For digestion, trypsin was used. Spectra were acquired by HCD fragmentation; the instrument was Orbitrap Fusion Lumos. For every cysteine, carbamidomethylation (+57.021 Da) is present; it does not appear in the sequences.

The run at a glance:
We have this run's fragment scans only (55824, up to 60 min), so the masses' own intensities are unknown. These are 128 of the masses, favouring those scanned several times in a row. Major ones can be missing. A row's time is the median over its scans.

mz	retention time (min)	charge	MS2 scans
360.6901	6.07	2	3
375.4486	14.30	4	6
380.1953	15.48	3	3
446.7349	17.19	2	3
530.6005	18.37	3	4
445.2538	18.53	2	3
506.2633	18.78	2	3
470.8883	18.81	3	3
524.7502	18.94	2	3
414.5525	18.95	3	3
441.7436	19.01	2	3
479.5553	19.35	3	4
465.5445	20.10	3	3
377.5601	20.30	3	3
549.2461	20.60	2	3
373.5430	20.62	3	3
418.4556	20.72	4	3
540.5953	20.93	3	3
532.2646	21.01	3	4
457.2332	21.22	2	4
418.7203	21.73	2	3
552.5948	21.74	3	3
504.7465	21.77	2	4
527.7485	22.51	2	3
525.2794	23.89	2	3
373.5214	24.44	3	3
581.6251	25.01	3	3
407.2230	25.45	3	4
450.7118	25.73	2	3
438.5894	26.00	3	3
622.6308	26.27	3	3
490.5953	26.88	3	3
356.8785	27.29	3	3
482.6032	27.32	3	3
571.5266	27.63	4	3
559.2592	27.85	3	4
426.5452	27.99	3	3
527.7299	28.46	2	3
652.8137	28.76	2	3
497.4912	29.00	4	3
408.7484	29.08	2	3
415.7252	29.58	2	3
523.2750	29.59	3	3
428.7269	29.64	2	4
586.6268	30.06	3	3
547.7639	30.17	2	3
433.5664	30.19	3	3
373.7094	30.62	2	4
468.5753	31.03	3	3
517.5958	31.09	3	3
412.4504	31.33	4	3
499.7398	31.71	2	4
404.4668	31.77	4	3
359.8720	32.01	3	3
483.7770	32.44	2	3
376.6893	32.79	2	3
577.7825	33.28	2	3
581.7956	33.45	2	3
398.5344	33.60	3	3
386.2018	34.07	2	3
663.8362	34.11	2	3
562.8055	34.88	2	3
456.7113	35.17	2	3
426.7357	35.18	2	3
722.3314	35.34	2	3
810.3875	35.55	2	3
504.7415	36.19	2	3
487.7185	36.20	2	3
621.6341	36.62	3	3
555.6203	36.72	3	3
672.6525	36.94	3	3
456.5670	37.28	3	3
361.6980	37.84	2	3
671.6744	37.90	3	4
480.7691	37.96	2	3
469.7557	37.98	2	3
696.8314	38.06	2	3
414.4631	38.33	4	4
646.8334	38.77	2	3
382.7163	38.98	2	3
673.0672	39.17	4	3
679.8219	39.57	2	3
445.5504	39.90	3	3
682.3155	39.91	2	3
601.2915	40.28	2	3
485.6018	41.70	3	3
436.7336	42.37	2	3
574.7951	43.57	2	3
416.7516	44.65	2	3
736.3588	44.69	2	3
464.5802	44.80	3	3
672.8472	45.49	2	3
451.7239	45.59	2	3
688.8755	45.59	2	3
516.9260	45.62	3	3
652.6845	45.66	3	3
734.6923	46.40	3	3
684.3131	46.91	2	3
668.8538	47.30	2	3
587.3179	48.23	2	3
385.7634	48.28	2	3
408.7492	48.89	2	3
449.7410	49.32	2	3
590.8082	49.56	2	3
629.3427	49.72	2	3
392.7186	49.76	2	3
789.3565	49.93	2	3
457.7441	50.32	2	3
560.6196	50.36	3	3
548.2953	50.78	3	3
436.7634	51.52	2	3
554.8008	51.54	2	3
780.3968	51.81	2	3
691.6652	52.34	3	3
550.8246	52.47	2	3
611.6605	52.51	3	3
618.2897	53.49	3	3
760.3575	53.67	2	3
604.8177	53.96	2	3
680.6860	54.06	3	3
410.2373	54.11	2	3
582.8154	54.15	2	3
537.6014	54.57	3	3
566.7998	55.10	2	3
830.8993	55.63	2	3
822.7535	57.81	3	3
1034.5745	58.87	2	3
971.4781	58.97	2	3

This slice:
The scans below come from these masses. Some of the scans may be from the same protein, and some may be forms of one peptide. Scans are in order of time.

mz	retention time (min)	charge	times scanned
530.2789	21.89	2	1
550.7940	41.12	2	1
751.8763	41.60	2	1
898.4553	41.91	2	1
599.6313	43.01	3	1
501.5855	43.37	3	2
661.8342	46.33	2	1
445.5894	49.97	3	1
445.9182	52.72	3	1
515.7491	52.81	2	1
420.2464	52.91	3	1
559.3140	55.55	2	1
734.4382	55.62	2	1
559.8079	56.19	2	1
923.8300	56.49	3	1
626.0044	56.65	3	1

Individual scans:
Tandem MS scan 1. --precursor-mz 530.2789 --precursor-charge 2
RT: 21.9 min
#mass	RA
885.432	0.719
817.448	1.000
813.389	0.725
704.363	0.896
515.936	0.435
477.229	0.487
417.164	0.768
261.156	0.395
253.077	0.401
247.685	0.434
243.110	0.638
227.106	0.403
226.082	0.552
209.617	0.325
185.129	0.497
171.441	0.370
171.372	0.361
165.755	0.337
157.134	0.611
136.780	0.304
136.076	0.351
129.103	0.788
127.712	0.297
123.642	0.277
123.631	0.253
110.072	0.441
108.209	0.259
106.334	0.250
Explained peaks:
* 261.156 = y(2) +NK
* 477.229 = y(4) +SE
* 704.363 = y(6) +LN
* 817.448 = y(7) +I
* 243.110 = b(2) +NQ
* 129.103 = y(1)-H2O
* 226.082 = b(2)-NH3
Best hit: NQILNSENK (high, 98%)

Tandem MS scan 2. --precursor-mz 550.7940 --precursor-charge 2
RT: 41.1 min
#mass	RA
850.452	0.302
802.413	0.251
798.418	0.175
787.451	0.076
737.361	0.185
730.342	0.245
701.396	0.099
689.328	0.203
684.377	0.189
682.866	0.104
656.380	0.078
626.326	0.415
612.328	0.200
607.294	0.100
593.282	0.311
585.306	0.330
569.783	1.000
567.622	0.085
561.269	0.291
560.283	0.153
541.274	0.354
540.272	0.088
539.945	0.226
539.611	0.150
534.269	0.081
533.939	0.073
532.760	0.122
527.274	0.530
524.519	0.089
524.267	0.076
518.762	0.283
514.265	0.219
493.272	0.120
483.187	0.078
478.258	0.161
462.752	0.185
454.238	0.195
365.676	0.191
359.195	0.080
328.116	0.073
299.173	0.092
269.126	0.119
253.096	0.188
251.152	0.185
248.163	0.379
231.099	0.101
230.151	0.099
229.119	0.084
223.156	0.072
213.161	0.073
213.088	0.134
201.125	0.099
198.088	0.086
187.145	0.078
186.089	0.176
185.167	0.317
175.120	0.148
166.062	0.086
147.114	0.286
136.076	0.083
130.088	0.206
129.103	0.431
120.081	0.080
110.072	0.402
Explained peaks:
* 175.120 = y(1) +R
* 560.283 = y(5)
* 689.328 = y(6) +E
* 802.413 = y(7) +L
* 186.089 = b(2) +AN
* 299.173 = b(3) +I
Best hit: ANILEAQGQ[Deamidated]R (low, 45%); or ANILEAQ[Deamidated]GQR (very low, 35%)

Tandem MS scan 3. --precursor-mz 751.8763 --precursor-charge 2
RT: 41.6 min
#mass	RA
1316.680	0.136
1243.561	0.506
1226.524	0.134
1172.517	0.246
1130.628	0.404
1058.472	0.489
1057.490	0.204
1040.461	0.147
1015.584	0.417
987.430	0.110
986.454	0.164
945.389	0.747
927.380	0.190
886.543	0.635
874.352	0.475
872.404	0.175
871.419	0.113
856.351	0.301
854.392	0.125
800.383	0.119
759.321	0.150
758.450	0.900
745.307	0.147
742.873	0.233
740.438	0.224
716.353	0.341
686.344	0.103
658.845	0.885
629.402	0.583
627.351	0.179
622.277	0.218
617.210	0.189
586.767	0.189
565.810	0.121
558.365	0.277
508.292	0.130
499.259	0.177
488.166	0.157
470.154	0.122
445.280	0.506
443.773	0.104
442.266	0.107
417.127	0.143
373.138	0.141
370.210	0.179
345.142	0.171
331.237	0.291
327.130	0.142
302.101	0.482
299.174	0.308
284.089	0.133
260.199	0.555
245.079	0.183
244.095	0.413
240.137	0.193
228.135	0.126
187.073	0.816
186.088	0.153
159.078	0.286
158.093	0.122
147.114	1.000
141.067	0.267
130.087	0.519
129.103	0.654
Explained peaks:
* 147.114 = y(1) +K
* 260.199 = y(2) +I
* 331.237 = y(3) +A
* 445.280 = y(4) +N
* 558.365 = y(5) +I
* 629.402 = y(6) +A
* 758.450 = y(7) +E
* 886.543 = y(8) +K
* 443.773 = y(8)++
* 1015.584 = y(9) +E
* 508.292 = y(9)++
* 565.810 = y(10)++ +D
* 1316.680 = y(12) +GE
* 658.845 = y(12)++
* 716.353 = y(13)++ +D
* 187.073 = b(2) +AD
* 244.095 = b(3) +G
* 373.138 = b(4) +E
* 488.166 = b(5) +D
* 617.210 = b(6) +E
* 745.307 = b(7) +K
* 874.352 = b(8) +E
* 945.389 = b(9) +A
* 1058.472 = b(10) +I
* 1172.517 = b(11) +N
* 586.767 = b(11)++
* 1243.561 = b(12) +A
* 622.277 = b(12)++
* 129.103 = y(1)-H2O
* 130.087 = y(1)-NH3
* 740.438 = y(7)-H2O
* 470.154 = b(5)-H2O
* 927.380 = b(9)-H2O
* 1040.461 = b(10)-H2O
* 1226.524 = b(12)-NH3
* 159.078 = a(2)
* 345.142 = a(4)
* 742.873 = parent-H2O++
* 158.093 = internal NA-CO
* 186.088 = internal NA
* 228.135 = internal IN
* 245.079 = internal ED
* 284.089 = internal DGE-H2O
* 299.174 = internal AIN
* 302.101 = internal DGE
* 370.210 = internal AINA
* 417.127 = internal DGED
* 442.266 = internal KEAI
Best hit: ADGEDEKEAINAIK (high, 99%)

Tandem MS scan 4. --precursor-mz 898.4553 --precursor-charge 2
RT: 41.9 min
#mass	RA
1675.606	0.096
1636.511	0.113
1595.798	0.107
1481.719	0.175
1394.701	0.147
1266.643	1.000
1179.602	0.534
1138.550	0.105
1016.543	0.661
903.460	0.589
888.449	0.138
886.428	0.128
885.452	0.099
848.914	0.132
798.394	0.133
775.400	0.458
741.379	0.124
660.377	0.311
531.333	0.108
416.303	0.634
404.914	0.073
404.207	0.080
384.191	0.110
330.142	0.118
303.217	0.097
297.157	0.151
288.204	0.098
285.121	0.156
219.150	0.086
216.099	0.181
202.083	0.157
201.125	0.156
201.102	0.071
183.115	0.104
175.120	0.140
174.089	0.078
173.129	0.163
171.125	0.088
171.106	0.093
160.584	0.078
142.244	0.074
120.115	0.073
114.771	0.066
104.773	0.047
Explained peaks:
* 303.217 = y(2) +RK
* 416.303 = y(3) +L
* 531.333 = y(4) +D
* 660.377 = y(5) +E
* 775.400 = y(6) +D
* 903.460 = y(7) +Q
* 1016.543 = y(8) +L
* 1179.602 = y(9) +Y
* 1266.643 = y(10) +S
* 1394.701 = y(11) +Q
* 1481.719 = y(12) +S
* 741.379 = y(12)++
* 1595.798 = y(13) +N
* 798.394 = y(13)++
* 848.914 = y(14)++ +T
* 201.125 = b(2) +VT
* 885.452 = y(7)-H2O
* 886.428 = y(7)-NH3
* 183.115 = b(2)-H2O
* 297.157 = b(3)-H2O
* 384.191 = b(4)-H2O
* 173.129 = a(2)
* 174.089 = internal NS-CO
* 202.083 = internal NS
* 216.099 = internal TN
* 330.142 = internal NSQ
Best hit: VTNSQSYLQDEDLRK (high, 99%)

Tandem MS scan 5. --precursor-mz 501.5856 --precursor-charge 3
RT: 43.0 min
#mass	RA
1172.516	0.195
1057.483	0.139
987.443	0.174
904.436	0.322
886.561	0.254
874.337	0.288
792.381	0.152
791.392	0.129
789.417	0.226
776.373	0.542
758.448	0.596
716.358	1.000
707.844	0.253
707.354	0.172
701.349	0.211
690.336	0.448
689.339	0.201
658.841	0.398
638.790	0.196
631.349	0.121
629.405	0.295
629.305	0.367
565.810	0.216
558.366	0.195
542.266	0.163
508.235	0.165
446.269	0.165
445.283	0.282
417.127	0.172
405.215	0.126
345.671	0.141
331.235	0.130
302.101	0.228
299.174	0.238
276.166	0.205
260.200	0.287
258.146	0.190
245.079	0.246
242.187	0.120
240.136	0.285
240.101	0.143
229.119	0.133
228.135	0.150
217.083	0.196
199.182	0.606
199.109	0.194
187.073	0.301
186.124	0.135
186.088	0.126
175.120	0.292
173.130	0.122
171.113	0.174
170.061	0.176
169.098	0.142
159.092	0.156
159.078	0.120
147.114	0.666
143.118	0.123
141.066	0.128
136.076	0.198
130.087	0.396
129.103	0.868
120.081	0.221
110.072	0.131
The same neutral mass as scan 3, at another charge. The peaks in common include scan 3's y(3), y(4), y(5), y(6), y(7), y(10)++, y(12)++ and y(13)++.
Explained peaks:
* 147.114 = y(1) +K
* 260.200 = y(2) +I
* 331.235 = y(3) +A
* 445.283 = y(4) +N
* 558.366 = y(5) +I
* 629.405 = y(6) +A
* 758.448 = y(7) +E
* 565.810 = y(10)++ +DEK
* 658.841 = y(12)++ +GE
* 716.358 = y(13)++ +D
* 187.073 = b(2) +AD
* 874.337 = b(8)
* 1172.516 = b(11) +AIN
* 129.103 = y(1)-H2O
* 130.087 = y(1)-NH3
* 242.187 = y(2)-H2O
* 707.354 = y(13)-H2O++
* 707.844 = y(13)-NH3++
* 159.078 = a(2)
* 299.174 = internal AIN
* 302.101 = internal DGE
* 417.127 = internal DGED
Best hit: ADGEDEKEAINAIK (high, 99%)

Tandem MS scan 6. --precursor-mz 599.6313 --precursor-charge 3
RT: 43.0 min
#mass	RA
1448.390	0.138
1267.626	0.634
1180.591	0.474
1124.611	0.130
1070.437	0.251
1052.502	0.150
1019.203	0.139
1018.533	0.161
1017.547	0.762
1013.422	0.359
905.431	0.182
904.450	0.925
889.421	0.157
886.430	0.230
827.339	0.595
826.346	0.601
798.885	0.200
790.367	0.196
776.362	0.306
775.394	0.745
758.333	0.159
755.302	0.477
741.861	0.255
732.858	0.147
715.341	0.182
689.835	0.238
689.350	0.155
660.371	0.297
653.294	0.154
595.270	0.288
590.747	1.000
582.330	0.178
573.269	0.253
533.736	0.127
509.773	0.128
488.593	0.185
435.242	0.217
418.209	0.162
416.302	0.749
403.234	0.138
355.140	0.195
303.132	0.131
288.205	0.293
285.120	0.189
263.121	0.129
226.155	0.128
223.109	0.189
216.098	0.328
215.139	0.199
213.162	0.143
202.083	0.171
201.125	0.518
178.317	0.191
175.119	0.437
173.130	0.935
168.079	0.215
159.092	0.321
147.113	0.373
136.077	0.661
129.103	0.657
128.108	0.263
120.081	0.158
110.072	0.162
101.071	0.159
Relative to scan 4, the neutral mass is about 0.98 Da heavier. Shared peaks include scan 4's b(2), y(3), y(5) and y(6). Shifted by that mass, divided by the ion's charge: scan 4's y(7) to 904.450, y(9) to 1180.591, y(10) to 1267.626, y(12)++ to 741.861, y(13)++ to 798.885.
Explained peaks:
* 147.113 = y(1) +K
* 416.302 = y(3) +LR
* 660.371 = y(5) +ED
* 775.394 = y(6) +D
* 904.450 = y(7) +Q[Deamidated]
* 1180.591 = y(9) +YL
* 1267.626 = y(10) +S
* 741.861 = y(12)++ +SQ
* 798.885 = y(13)++ +N
* 201.125 = b(2) +VT
* 129.103 = y(1)-H2O
* 886.430 = y(7)-H2O
* 689.835 = y(11)-NH3++
* 732.858 = y(12)-H2O++
* 790.367 = y(13)-NH3++
* 173.130 = a(2)
* 285.120 = internal TNS-H2O
* 303.132 = internal TNS
* 101.071 = imm(Q)
* 136.077 = imm(Y)
Best hit: VTNSQSYLQ[Deamidated]DEDLRK (high, 99%)

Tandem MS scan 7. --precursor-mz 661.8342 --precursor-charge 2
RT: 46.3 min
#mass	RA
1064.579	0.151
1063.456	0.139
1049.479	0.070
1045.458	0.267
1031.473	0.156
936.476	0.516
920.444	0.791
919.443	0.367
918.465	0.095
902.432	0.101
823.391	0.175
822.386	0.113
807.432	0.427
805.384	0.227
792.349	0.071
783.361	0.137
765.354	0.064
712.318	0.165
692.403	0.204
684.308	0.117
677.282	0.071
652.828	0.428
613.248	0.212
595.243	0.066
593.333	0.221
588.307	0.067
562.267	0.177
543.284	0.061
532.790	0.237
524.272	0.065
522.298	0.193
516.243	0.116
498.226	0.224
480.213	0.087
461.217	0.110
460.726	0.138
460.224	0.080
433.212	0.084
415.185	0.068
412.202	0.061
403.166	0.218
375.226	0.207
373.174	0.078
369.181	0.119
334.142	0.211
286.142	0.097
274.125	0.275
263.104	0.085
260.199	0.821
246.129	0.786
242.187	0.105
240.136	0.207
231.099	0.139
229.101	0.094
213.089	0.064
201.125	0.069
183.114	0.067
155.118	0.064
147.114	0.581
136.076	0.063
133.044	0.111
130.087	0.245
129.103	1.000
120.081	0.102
Explained peaks:
* 147.114 = y(1) +K
* 260.199 = y(2) +I
* 375.226 = y(3) +D
* 522.298 = y(4) +F
* 593.333 = y(5) +A
* 692.403 = y(6) +V
* 807.432 = y(7) +D
* 936.476 = y(8) +E
* 1064.579 = y(9) +K
* 532.790 = y(9)++
* 1063.456 = b(9)
* 129.103 = y(1)-H2O
* 130.087 = y(1)-NH3
* 242.187 = y(2)-H2O
* 918.465 = y(8)-H2O
* 919.443 = y(8)-NH3
* 460.224 = y(8)-NH3++
* 524.272 = y(9)-NH3++
* 588.307 = y(10)-H2O++
* 369.181 = b(3)-H2O
* 498.226 = b(4)-H2O
* 613.248 = b(5)-H2O
* 712.318 = b(6)-H2O
* 783.361 = b(7)-H2O
* 1045.458 = b(9)-H2O
* 231.099 = a(2)
* 652.828 = parent-H2O++
* 263.104 = internal FD
* 286.142 = internal DVA
* 334.142 = internal AFD
* 373.174 = internal KED
* 415.185 = internal EDVA
* 433.212 = internal DVAF
* 120.081 = imm(F)
Best hit: EEKEDVAFDIK (high, 99%)

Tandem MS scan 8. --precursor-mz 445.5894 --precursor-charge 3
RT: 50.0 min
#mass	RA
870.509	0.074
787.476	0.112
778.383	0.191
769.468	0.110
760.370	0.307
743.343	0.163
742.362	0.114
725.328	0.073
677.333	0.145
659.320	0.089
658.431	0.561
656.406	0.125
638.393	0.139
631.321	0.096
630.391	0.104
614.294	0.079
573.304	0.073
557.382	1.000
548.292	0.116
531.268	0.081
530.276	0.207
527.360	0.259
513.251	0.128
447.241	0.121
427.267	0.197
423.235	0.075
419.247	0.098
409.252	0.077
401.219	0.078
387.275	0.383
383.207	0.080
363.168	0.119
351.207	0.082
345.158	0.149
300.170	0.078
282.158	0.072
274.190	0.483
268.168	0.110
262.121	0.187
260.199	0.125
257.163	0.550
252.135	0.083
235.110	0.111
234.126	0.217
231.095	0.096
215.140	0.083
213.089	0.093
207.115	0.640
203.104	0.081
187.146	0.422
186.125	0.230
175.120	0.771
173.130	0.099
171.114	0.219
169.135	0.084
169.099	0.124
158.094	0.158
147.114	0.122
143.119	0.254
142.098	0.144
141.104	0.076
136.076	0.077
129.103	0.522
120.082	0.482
Explained peaks:
* 175.120 = y(1) +R
* 274.190 = y(2) +V
* 387.275 = y(3) +I
* 557.382 = y(5) +IG
* 658.431 = y(6) +T
* 787.476 = y(7) +E
* 186.125 = b(2) +GK
* 300.170 = b(3) +N
* 447.241 = b(4) +F
* 548.292 = b(5) +T
* 677.333 = b(6) +E
* 778.383 = b(7) +T
* 158.094 = y(1)-NH3
* 257.163 = y(2)-NH3
* 427.267 = y(4)-NH3
* 769.468 = y(7)-H2O
* 870.509 = y(8)-H2O
* 169.099 = b(2)-NH3
* 282.158 = b(3)-H2O
* 530.276 = b(5)-H2O
* 531.268 = b(5)-NH3
* 659.320 = b(6)-H2O
* 760.370 = b(7)-H2O
* 419.247 = a(4)
* 143.119 = internal IG-CO
* 171.114 = internal IG
* 187.146 = internal TI-CO
* 215.140 = internal TI
* 234.126 = internal NF-CO
* 262.121 = internal NF
* 345.158 = internal NFT-H2O
* 363.168 = internal NFT
* 120.082 = imm(F)
Best hit: GKNFTETIGIVR (high, 99%)

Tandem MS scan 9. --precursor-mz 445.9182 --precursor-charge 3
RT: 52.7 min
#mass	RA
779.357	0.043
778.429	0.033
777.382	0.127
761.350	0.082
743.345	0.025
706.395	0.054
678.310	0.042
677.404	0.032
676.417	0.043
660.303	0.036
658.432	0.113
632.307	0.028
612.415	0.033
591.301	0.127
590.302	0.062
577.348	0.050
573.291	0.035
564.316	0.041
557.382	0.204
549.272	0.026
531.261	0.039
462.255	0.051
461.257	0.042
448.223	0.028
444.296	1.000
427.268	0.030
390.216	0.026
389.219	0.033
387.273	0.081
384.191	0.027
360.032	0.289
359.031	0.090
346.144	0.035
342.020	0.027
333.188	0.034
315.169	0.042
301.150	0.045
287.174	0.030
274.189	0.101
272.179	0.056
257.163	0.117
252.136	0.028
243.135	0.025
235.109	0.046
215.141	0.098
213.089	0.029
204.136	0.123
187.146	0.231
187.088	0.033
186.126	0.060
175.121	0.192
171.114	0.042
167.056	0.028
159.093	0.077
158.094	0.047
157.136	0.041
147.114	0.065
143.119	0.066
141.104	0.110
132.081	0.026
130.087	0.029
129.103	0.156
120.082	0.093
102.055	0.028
Compared with scan 8, this peptide measures about 0.99 Da heavier. The peaks in common include scan 8's b(2), y(1), y(2), y(3), y(5) and y(6). Shifted by that mass: scan 8's b(3) to 301.150, b(4) to 448.223, b(5) to 549.272, b(6) to 678.310, b(7) to 779.357.
Explained peaks:
* 175.121 = y(1) +R
* 274.189 = y(2) +V
* 387.273 = y(3) +I
* 444.296 = y(4) +G
* 557.382 = y(5) +I
* 658.432 = y(6) +T
* 186.126 = b(2) +GK
* 301.150 = b(3) +N[Deamidated]
* 448.223 = b(4) +F
* 549.272 = b(5) +T
* 678.310 = b(6) +E
* 779.357 = b(7) +T
* 158.094 = y(1)-NH3
* 257.163 = y(2)-NH3
* 427.268 = y(4)-NH3
* 531.261 = b(5)-H2O
* 660.303 = b(6)-H2O
* 761.350 = b(7)-H2O
* 143.119 = internal IG-CO
* 171.114 = internal IG
* 187.146 = internal TI-CO
* 215.141 = internal TI
* 102.055 = imm(E)
* 120.082 = imm(F)
Best hit: GKN[Deamidated]FTETIGIVR (high, 98%)

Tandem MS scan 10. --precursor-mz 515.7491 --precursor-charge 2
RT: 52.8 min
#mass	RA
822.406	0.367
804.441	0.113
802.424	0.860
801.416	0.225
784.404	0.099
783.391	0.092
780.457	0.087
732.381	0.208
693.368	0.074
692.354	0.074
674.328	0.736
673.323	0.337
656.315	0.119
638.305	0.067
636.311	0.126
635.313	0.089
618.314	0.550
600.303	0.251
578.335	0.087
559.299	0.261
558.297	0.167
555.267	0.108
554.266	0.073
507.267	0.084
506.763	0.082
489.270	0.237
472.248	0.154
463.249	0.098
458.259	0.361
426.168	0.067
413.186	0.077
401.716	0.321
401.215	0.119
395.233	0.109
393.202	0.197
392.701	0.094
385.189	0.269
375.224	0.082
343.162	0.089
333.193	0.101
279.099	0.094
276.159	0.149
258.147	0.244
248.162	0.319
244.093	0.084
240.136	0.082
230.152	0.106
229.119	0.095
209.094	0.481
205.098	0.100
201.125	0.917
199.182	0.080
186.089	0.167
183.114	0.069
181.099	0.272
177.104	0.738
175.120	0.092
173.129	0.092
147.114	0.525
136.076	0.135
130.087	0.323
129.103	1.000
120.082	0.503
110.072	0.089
Explained peaks:
* 147.114 = y(1) +K
* 276.159 = y(2) +E
* 375.224 = y(3) +V
* 489.270 = y(4) +N
* 618.314 = y(5) +E
* 822.406 = y(7) +GF
* 209.094 = b(2) +[Gln->pyro-Glu]-QP
* 413.186 = b(4) +GF
* 129.103 = y(1)-H2O
* 130.087 = y(1)-NH3
* 258.147 = y(2)-H2O
* 472.248 = y(4)-NH3
* 600.303 = y(5)-H2O
* 181.099 = a(2)
* 385.189 = a(4)
* 343.162 = internal ENV
* 120.082 = imm(F)
Best hit: [Gln->pyro-Glu]-QPGFENVEK (high, 99%)
Likely interfering peptide: DLKDYFTK (2+, m/z 515.27): b(2) 229.119, y(2) 248.162, y(3) 395.233, y(4) 558.297, b(5) 635.313, y(5) 673.323, y(6) 801.416

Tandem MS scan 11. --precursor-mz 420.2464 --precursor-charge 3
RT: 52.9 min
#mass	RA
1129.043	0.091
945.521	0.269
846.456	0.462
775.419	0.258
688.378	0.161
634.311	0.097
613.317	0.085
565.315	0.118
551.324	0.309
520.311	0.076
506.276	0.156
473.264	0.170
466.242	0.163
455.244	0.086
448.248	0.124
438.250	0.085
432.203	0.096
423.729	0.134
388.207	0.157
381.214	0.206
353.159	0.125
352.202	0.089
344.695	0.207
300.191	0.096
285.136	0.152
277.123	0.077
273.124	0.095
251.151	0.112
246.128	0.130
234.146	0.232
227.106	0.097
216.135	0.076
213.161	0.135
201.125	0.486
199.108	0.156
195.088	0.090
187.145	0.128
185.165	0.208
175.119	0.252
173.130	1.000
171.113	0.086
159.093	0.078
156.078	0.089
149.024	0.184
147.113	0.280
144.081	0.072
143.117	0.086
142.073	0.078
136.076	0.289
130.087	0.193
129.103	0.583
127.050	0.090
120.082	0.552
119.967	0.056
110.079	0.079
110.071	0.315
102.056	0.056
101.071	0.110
Explained peaks:
* 147.113 = y(1) +K
* 234.146 = y(2) +S
* 381.214 = y(3) +F
* 551.324 = y(5) +GI
* 688.378 = y(6) +H
* 344.695 = y(6)++
* 775.419 = y(7) +S
* 388.207 = y(7)++
* 846.456 = y(8) +A
* 423.729 = y(8)++
* 945.521 = y(9) +V
* 473.264 = y(9)++
* 201.125 = b(2) +IS
* 129.103 = y(1)-H2O
* 130.087 = y(1)-NH3
* 216.135 = y(2)-H2O
* 173.130 = a(2)
* 143.117 = internal VA-CO
* 171.113 = internal VA
* 185.165 = internal IV-CO
* 195.088 = internal HG
* 213.161 = internal IV
* 300.191 = internal SIV
* 353.159 = internal ASHG
* 455.244 = internal HGIF
* 110.071 = imm(H)
* 120.082 = imm(F)
Best hit: ISIVASHGIFSK (high, 99%)

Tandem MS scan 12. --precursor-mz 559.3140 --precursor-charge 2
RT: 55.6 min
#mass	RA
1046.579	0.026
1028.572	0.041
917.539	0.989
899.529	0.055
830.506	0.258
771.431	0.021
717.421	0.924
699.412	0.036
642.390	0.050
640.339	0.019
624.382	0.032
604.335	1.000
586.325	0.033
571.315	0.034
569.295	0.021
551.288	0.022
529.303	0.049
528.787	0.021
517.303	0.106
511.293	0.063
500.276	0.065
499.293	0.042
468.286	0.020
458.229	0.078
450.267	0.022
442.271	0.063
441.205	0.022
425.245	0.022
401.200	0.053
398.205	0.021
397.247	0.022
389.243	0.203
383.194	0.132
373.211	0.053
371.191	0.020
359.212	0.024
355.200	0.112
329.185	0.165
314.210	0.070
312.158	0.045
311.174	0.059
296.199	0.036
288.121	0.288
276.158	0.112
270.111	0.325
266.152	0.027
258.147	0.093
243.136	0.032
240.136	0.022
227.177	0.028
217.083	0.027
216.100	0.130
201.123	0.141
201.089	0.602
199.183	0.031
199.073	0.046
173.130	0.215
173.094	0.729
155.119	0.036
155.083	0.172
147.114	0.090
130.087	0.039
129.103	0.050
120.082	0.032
Explained peaks:
* 147.114 = y(1) +K
* 276.158 = y(2) +E
* 389.243 = y(3) +L
* 517.303 = y(4) +Q
* 604.335 = y(5) +S
* 717.421 = y(6) +I
* 359.212 = y(6)++
* 830.506 = y(7) +L
* 917.539 = y(8) +S
* 1046.579 = y(9) +E
* 201.089 = b(2) +AE
* 288.121 = b(3) +S
* 129.103 = y(1)-H2O
* 130.087 = y(1)-NH3
* 258.147 = y(2)-H2O
* 499.293 = y(4)-H2O
* 500.276 = y(4)-NH3
* 586.325 = y(5)-H2O
* 699.412 = y(6)-H2O
* 899.529 = y(8)-H2O
* 450.267 = y(8)-H2O++
* 1028.572 = y(9)-H2O
* 270.111 = b(3)-H2O
* 383.194 = b(4)-H2O
* 173.094 = a(2)
* 199.073 = internal ES-H2O
* 199.183 = internal LI-CO
* 216.100 = internal SQ
* 217.083 = internal ES
* 227.177 = internal LI
* 243.136 = internal LE
* 296.199 = internal SLI-H2O
* 311.174 = internal ISQ-H2O
* 314.210 = internal SLI
* 329.185 = internal ISQ
* 442.271 = internal LISQ
* 458.229 = internal SQLE
Best hit: AESLISQLEK (high, 99%)

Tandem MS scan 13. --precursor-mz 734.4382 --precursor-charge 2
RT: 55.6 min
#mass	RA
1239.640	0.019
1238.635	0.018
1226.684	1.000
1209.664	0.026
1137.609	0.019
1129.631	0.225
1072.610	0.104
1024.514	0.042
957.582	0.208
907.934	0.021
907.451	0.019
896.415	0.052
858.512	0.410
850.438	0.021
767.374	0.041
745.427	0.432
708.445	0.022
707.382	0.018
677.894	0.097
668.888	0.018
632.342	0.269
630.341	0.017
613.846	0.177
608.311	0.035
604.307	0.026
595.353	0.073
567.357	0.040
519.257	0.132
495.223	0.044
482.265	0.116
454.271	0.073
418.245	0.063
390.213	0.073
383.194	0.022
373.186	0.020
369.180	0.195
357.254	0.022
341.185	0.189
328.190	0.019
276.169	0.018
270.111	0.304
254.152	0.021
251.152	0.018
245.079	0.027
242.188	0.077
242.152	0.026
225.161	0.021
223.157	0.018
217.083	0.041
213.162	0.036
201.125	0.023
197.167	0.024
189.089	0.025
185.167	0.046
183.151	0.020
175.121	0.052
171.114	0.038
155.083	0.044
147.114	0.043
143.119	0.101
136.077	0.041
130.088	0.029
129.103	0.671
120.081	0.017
Explained peaks:
* 175.121 = y(1) +R
* 276.169 = y(2) +T
* 390.213 = y(3) +N
* 519.257 = y(4) +E
* 632.342 = y(5) +I
* 745.427 = y(6) +L
* 858.512 = y(7) +L
* 957.582 = y(8) +V
* 1072.610 = y(9) +D
* 1129.631 = y(10) +G
* 1226.684 = y(11) +P
* 613.846 = y(11)++
* 677.894 = y(12)++ +K
* 242.188 = b(2) +LK
* 373.186 = y(3)-NH3
* 1209.664 = y(11)-NH3
* 668.888 = y(12)-H2O++
* 225.161 = b(2)-NH3
* 155.083 = internal PG
* 185.167 = internal VL-CO
* 213.162 = internal VL
* 270.111 = internal PGD
* 328.190 = internal DVL
* 369.180 = internal PGDV
* 482.265 = internal PGDVL
* 595.353 = internal PGDVLL
Best hit: LKPGDVLLIENTR (high, 99%)
Likely interfering peptide: GLSEDTTEETLKESFDGSVR (3+, m/z 734.02): b(2) 171.114, y(4) 418.245, y(7) 767.374, y(8) 896.415, y(9) 1024.514

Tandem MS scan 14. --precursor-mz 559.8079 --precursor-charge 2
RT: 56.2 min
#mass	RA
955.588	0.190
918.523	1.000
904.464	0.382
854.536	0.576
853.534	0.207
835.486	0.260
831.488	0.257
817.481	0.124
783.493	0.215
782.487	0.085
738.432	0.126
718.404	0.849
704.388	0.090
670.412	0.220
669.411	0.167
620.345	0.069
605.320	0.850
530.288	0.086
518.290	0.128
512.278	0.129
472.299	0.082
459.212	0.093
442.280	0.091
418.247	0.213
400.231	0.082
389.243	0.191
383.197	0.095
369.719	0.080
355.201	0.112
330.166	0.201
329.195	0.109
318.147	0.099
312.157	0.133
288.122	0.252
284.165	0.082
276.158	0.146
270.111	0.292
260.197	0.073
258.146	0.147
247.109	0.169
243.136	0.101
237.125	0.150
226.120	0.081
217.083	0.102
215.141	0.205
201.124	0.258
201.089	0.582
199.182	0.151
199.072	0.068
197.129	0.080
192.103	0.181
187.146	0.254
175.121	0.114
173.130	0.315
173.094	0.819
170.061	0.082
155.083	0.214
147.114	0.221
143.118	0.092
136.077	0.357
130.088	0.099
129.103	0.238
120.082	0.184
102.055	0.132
Compared with scan 12, this peptide measures about 0.99 Da heavier. Shared peaks include scan 12's b(2), b(3), y(1), y(2) and y(3). Shifted by that mass: scan 12's y(4) to 518.290, y(5) to 605.320, y(6) to 718.404, y(7) to 831.488, y(8) to 918.523.
Explained peaks:
* 147.114 = y(1) +K
* 276.158 = y(2) +E
* 389.243 = y(3) +L
* 518.290 = y(4) +Q[Deamidated]
* 605.320 = y(5) +S
* 718.404 = y(6) +I
* 831.488 = y(7) +L
* 918.523 = y(8) +S
* 201.089 = b(2) +AE
* 288.122 = b(3) +S
* 129.103 = y(1)-H2O
* 130.088 = y(1)-NH3
* 258.146 = y(2)-H2O
* 270.111 = b(3)-H2O
* 383.197 = b(4)-H2O
* 173.094 = a(2)
* 173.130 = internal SL-CO
* 199.072 = internal ES-H2O
* 201.124 = internal SL
* 215.141 = internal Q[Deamidated]L-CO
* 217.083 = internal ES
* 243.136 = internal Q[Deamidated]L
* 312.157 = internal ESL-H2O
* 330.166 = internal ESL
* 459.212 = internal SQ[Deamidated]LE
* 102.055 = imm(E)
Best hit: AESLISQ[Deamidated]LEK (high, 99%)

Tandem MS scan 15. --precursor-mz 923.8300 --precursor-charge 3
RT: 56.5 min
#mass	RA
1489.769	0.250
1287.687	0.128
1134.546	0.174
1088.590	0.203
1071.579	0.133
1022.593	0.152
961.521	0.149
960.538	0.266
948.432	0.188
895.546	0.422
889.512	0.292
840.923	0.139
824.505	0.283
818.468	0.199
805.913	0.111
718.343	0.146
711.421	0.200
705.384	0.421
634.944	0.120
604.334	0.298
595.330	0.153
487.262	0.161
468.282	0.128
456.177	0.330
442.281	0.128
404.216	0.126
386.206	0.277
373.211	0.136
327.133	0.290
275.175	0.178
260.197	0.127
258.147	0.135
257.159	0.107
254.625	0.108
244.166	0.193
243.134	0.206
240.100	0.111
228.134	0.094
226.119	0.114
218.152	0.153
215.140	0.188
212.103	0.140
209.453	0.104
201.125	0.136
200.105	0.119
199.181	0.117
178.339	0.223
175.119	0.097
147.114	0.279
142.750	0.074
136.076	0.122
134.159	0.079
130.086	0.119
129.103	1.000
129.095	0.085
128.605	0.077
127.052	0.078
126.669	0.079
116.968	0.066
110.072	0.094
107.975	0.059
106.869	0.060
Explained peaks:
* 147.114 = y(1) +K
* 275.175 = y(2) +Q
* 404.216 = y(3) +E
* 604.334 = y(5) +SI
* 705.384 = y(6) +T
* 818.468 = y(7) +I
* 889.512 = y(8) +A
* 960.538 = y(9) +A
* 1088.590 = y(10) +Q
* 1287.687 = y(12) +AQ
* 711.421 = b(7)
* 824.505 = b(8) +L
* 895.546 = b(9) +A
* 840.923 = b(16)++
* 129.103 = y(1)-H2O
* 130.086 = y(1)-NH3
* 258.147 = y(2)-NH3
* 386.206 = y(3)-H2O
* 1071.579 = y(10)-NH3
* 226.119 = b(2)-NH3
* 595.330 = b(6)-NH3
* 327.133 = internal PND
* 373.211 = internal AITS
* 456.177 = internal PNDE
Best hit: KNNLAAVLAPNDEMAQQAAITSIEQK picked at isotope +1 (fairly high, 90%)

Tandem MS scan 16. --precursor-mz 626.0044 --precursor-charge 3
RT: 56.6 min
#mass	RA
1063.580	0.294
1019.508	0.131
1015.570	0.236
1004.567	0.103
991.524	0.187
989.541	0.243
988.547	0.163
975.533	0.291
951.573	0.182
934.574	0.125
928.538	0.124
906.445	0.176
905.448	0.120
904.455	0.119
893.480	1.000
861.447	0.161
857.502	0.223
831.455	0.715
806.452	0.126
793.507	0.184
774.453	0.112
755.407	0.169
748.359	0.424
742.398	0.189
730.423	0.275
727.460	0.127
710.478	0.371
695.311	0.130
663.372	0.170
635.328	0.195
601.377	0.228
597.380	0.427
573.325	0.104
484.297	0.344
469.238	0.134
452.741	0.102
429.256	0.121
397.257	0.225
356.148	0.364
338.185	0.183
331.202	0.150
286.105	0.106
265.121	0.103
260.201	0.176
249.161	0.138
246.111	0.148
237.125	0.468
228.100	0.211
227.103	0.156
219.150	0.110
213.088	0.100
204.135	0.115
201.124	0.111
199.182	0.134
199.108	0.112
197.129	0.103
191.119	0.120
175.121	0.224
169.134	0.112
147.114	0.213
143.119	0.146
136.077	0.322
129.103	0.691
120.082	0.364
Explained peaks:
* 147.114 = y(1) +K
* 260.201 = y(2) +L
* 397.257 = y(3) +H
* 484.297 = y(4) +S
* 597.380 = y(5) +L
* 857.502 = y(7) +M[Oxidation]I
* 429.256 = y(7)++
* 928.538 = y(8) +A
* 1015.570 = y(9) +S
* 742.398 = y(13)++
* 806.452 = y(14)++ +K
* 265.121 = b(2) +TY
* 748.359 = b(6)
* 861.447 = b(7) +I
* 1019.508 = b(9) +SA
* 129.103 = y(1)-H2O
* 951.573 = y(9)-CH4SO
* 774.453 = y(14)-CH4SO++
* 237.125 = a(2)
* 991.524 = a(9)
* 338.185 = internal LSH
* 356.148 = internal PEE
* 136.077 = imm(Y)
Best hit: TYKPEEISAM[Oxidation]ILSHLK (high, 99%)

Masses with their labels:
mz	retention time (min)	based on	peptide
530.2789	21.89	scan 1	NQILNSENK
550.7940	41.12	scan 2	ANILEAQGQ[Deamidated]R (only a guess)
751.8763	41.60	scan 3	ADGEDEKEAINAIK
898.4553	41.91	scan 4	VTNSQSYLQDEDLRK
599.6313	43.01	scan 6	VTNSQSYLQ[Deamidated]DEDLRK
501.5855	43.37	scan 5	ADGEDEKEAINAIK
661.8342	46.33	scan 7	EEKEDVAFDIK
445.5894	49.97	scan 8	GKNFTETIGIVR
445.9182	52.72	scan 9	GKN[Deamidated]FTETIGIVR
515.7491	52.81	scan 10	[Gln->pyro-Glu]-QPGFENVEK
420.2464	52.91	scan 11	ISIVASHGIFSK
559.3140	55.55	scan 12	AESLISQLEK
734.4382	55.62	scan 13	LKPGDVLLIENTR
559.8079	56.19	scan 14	AESLISQ[Deamidated]LEK
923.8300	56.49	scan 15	KNNLAAVLAPNDEMAQQAAITSIEQK picked at isotope +1
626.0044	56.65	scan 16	TYKPEEISAM[Oxidation]ILSHLK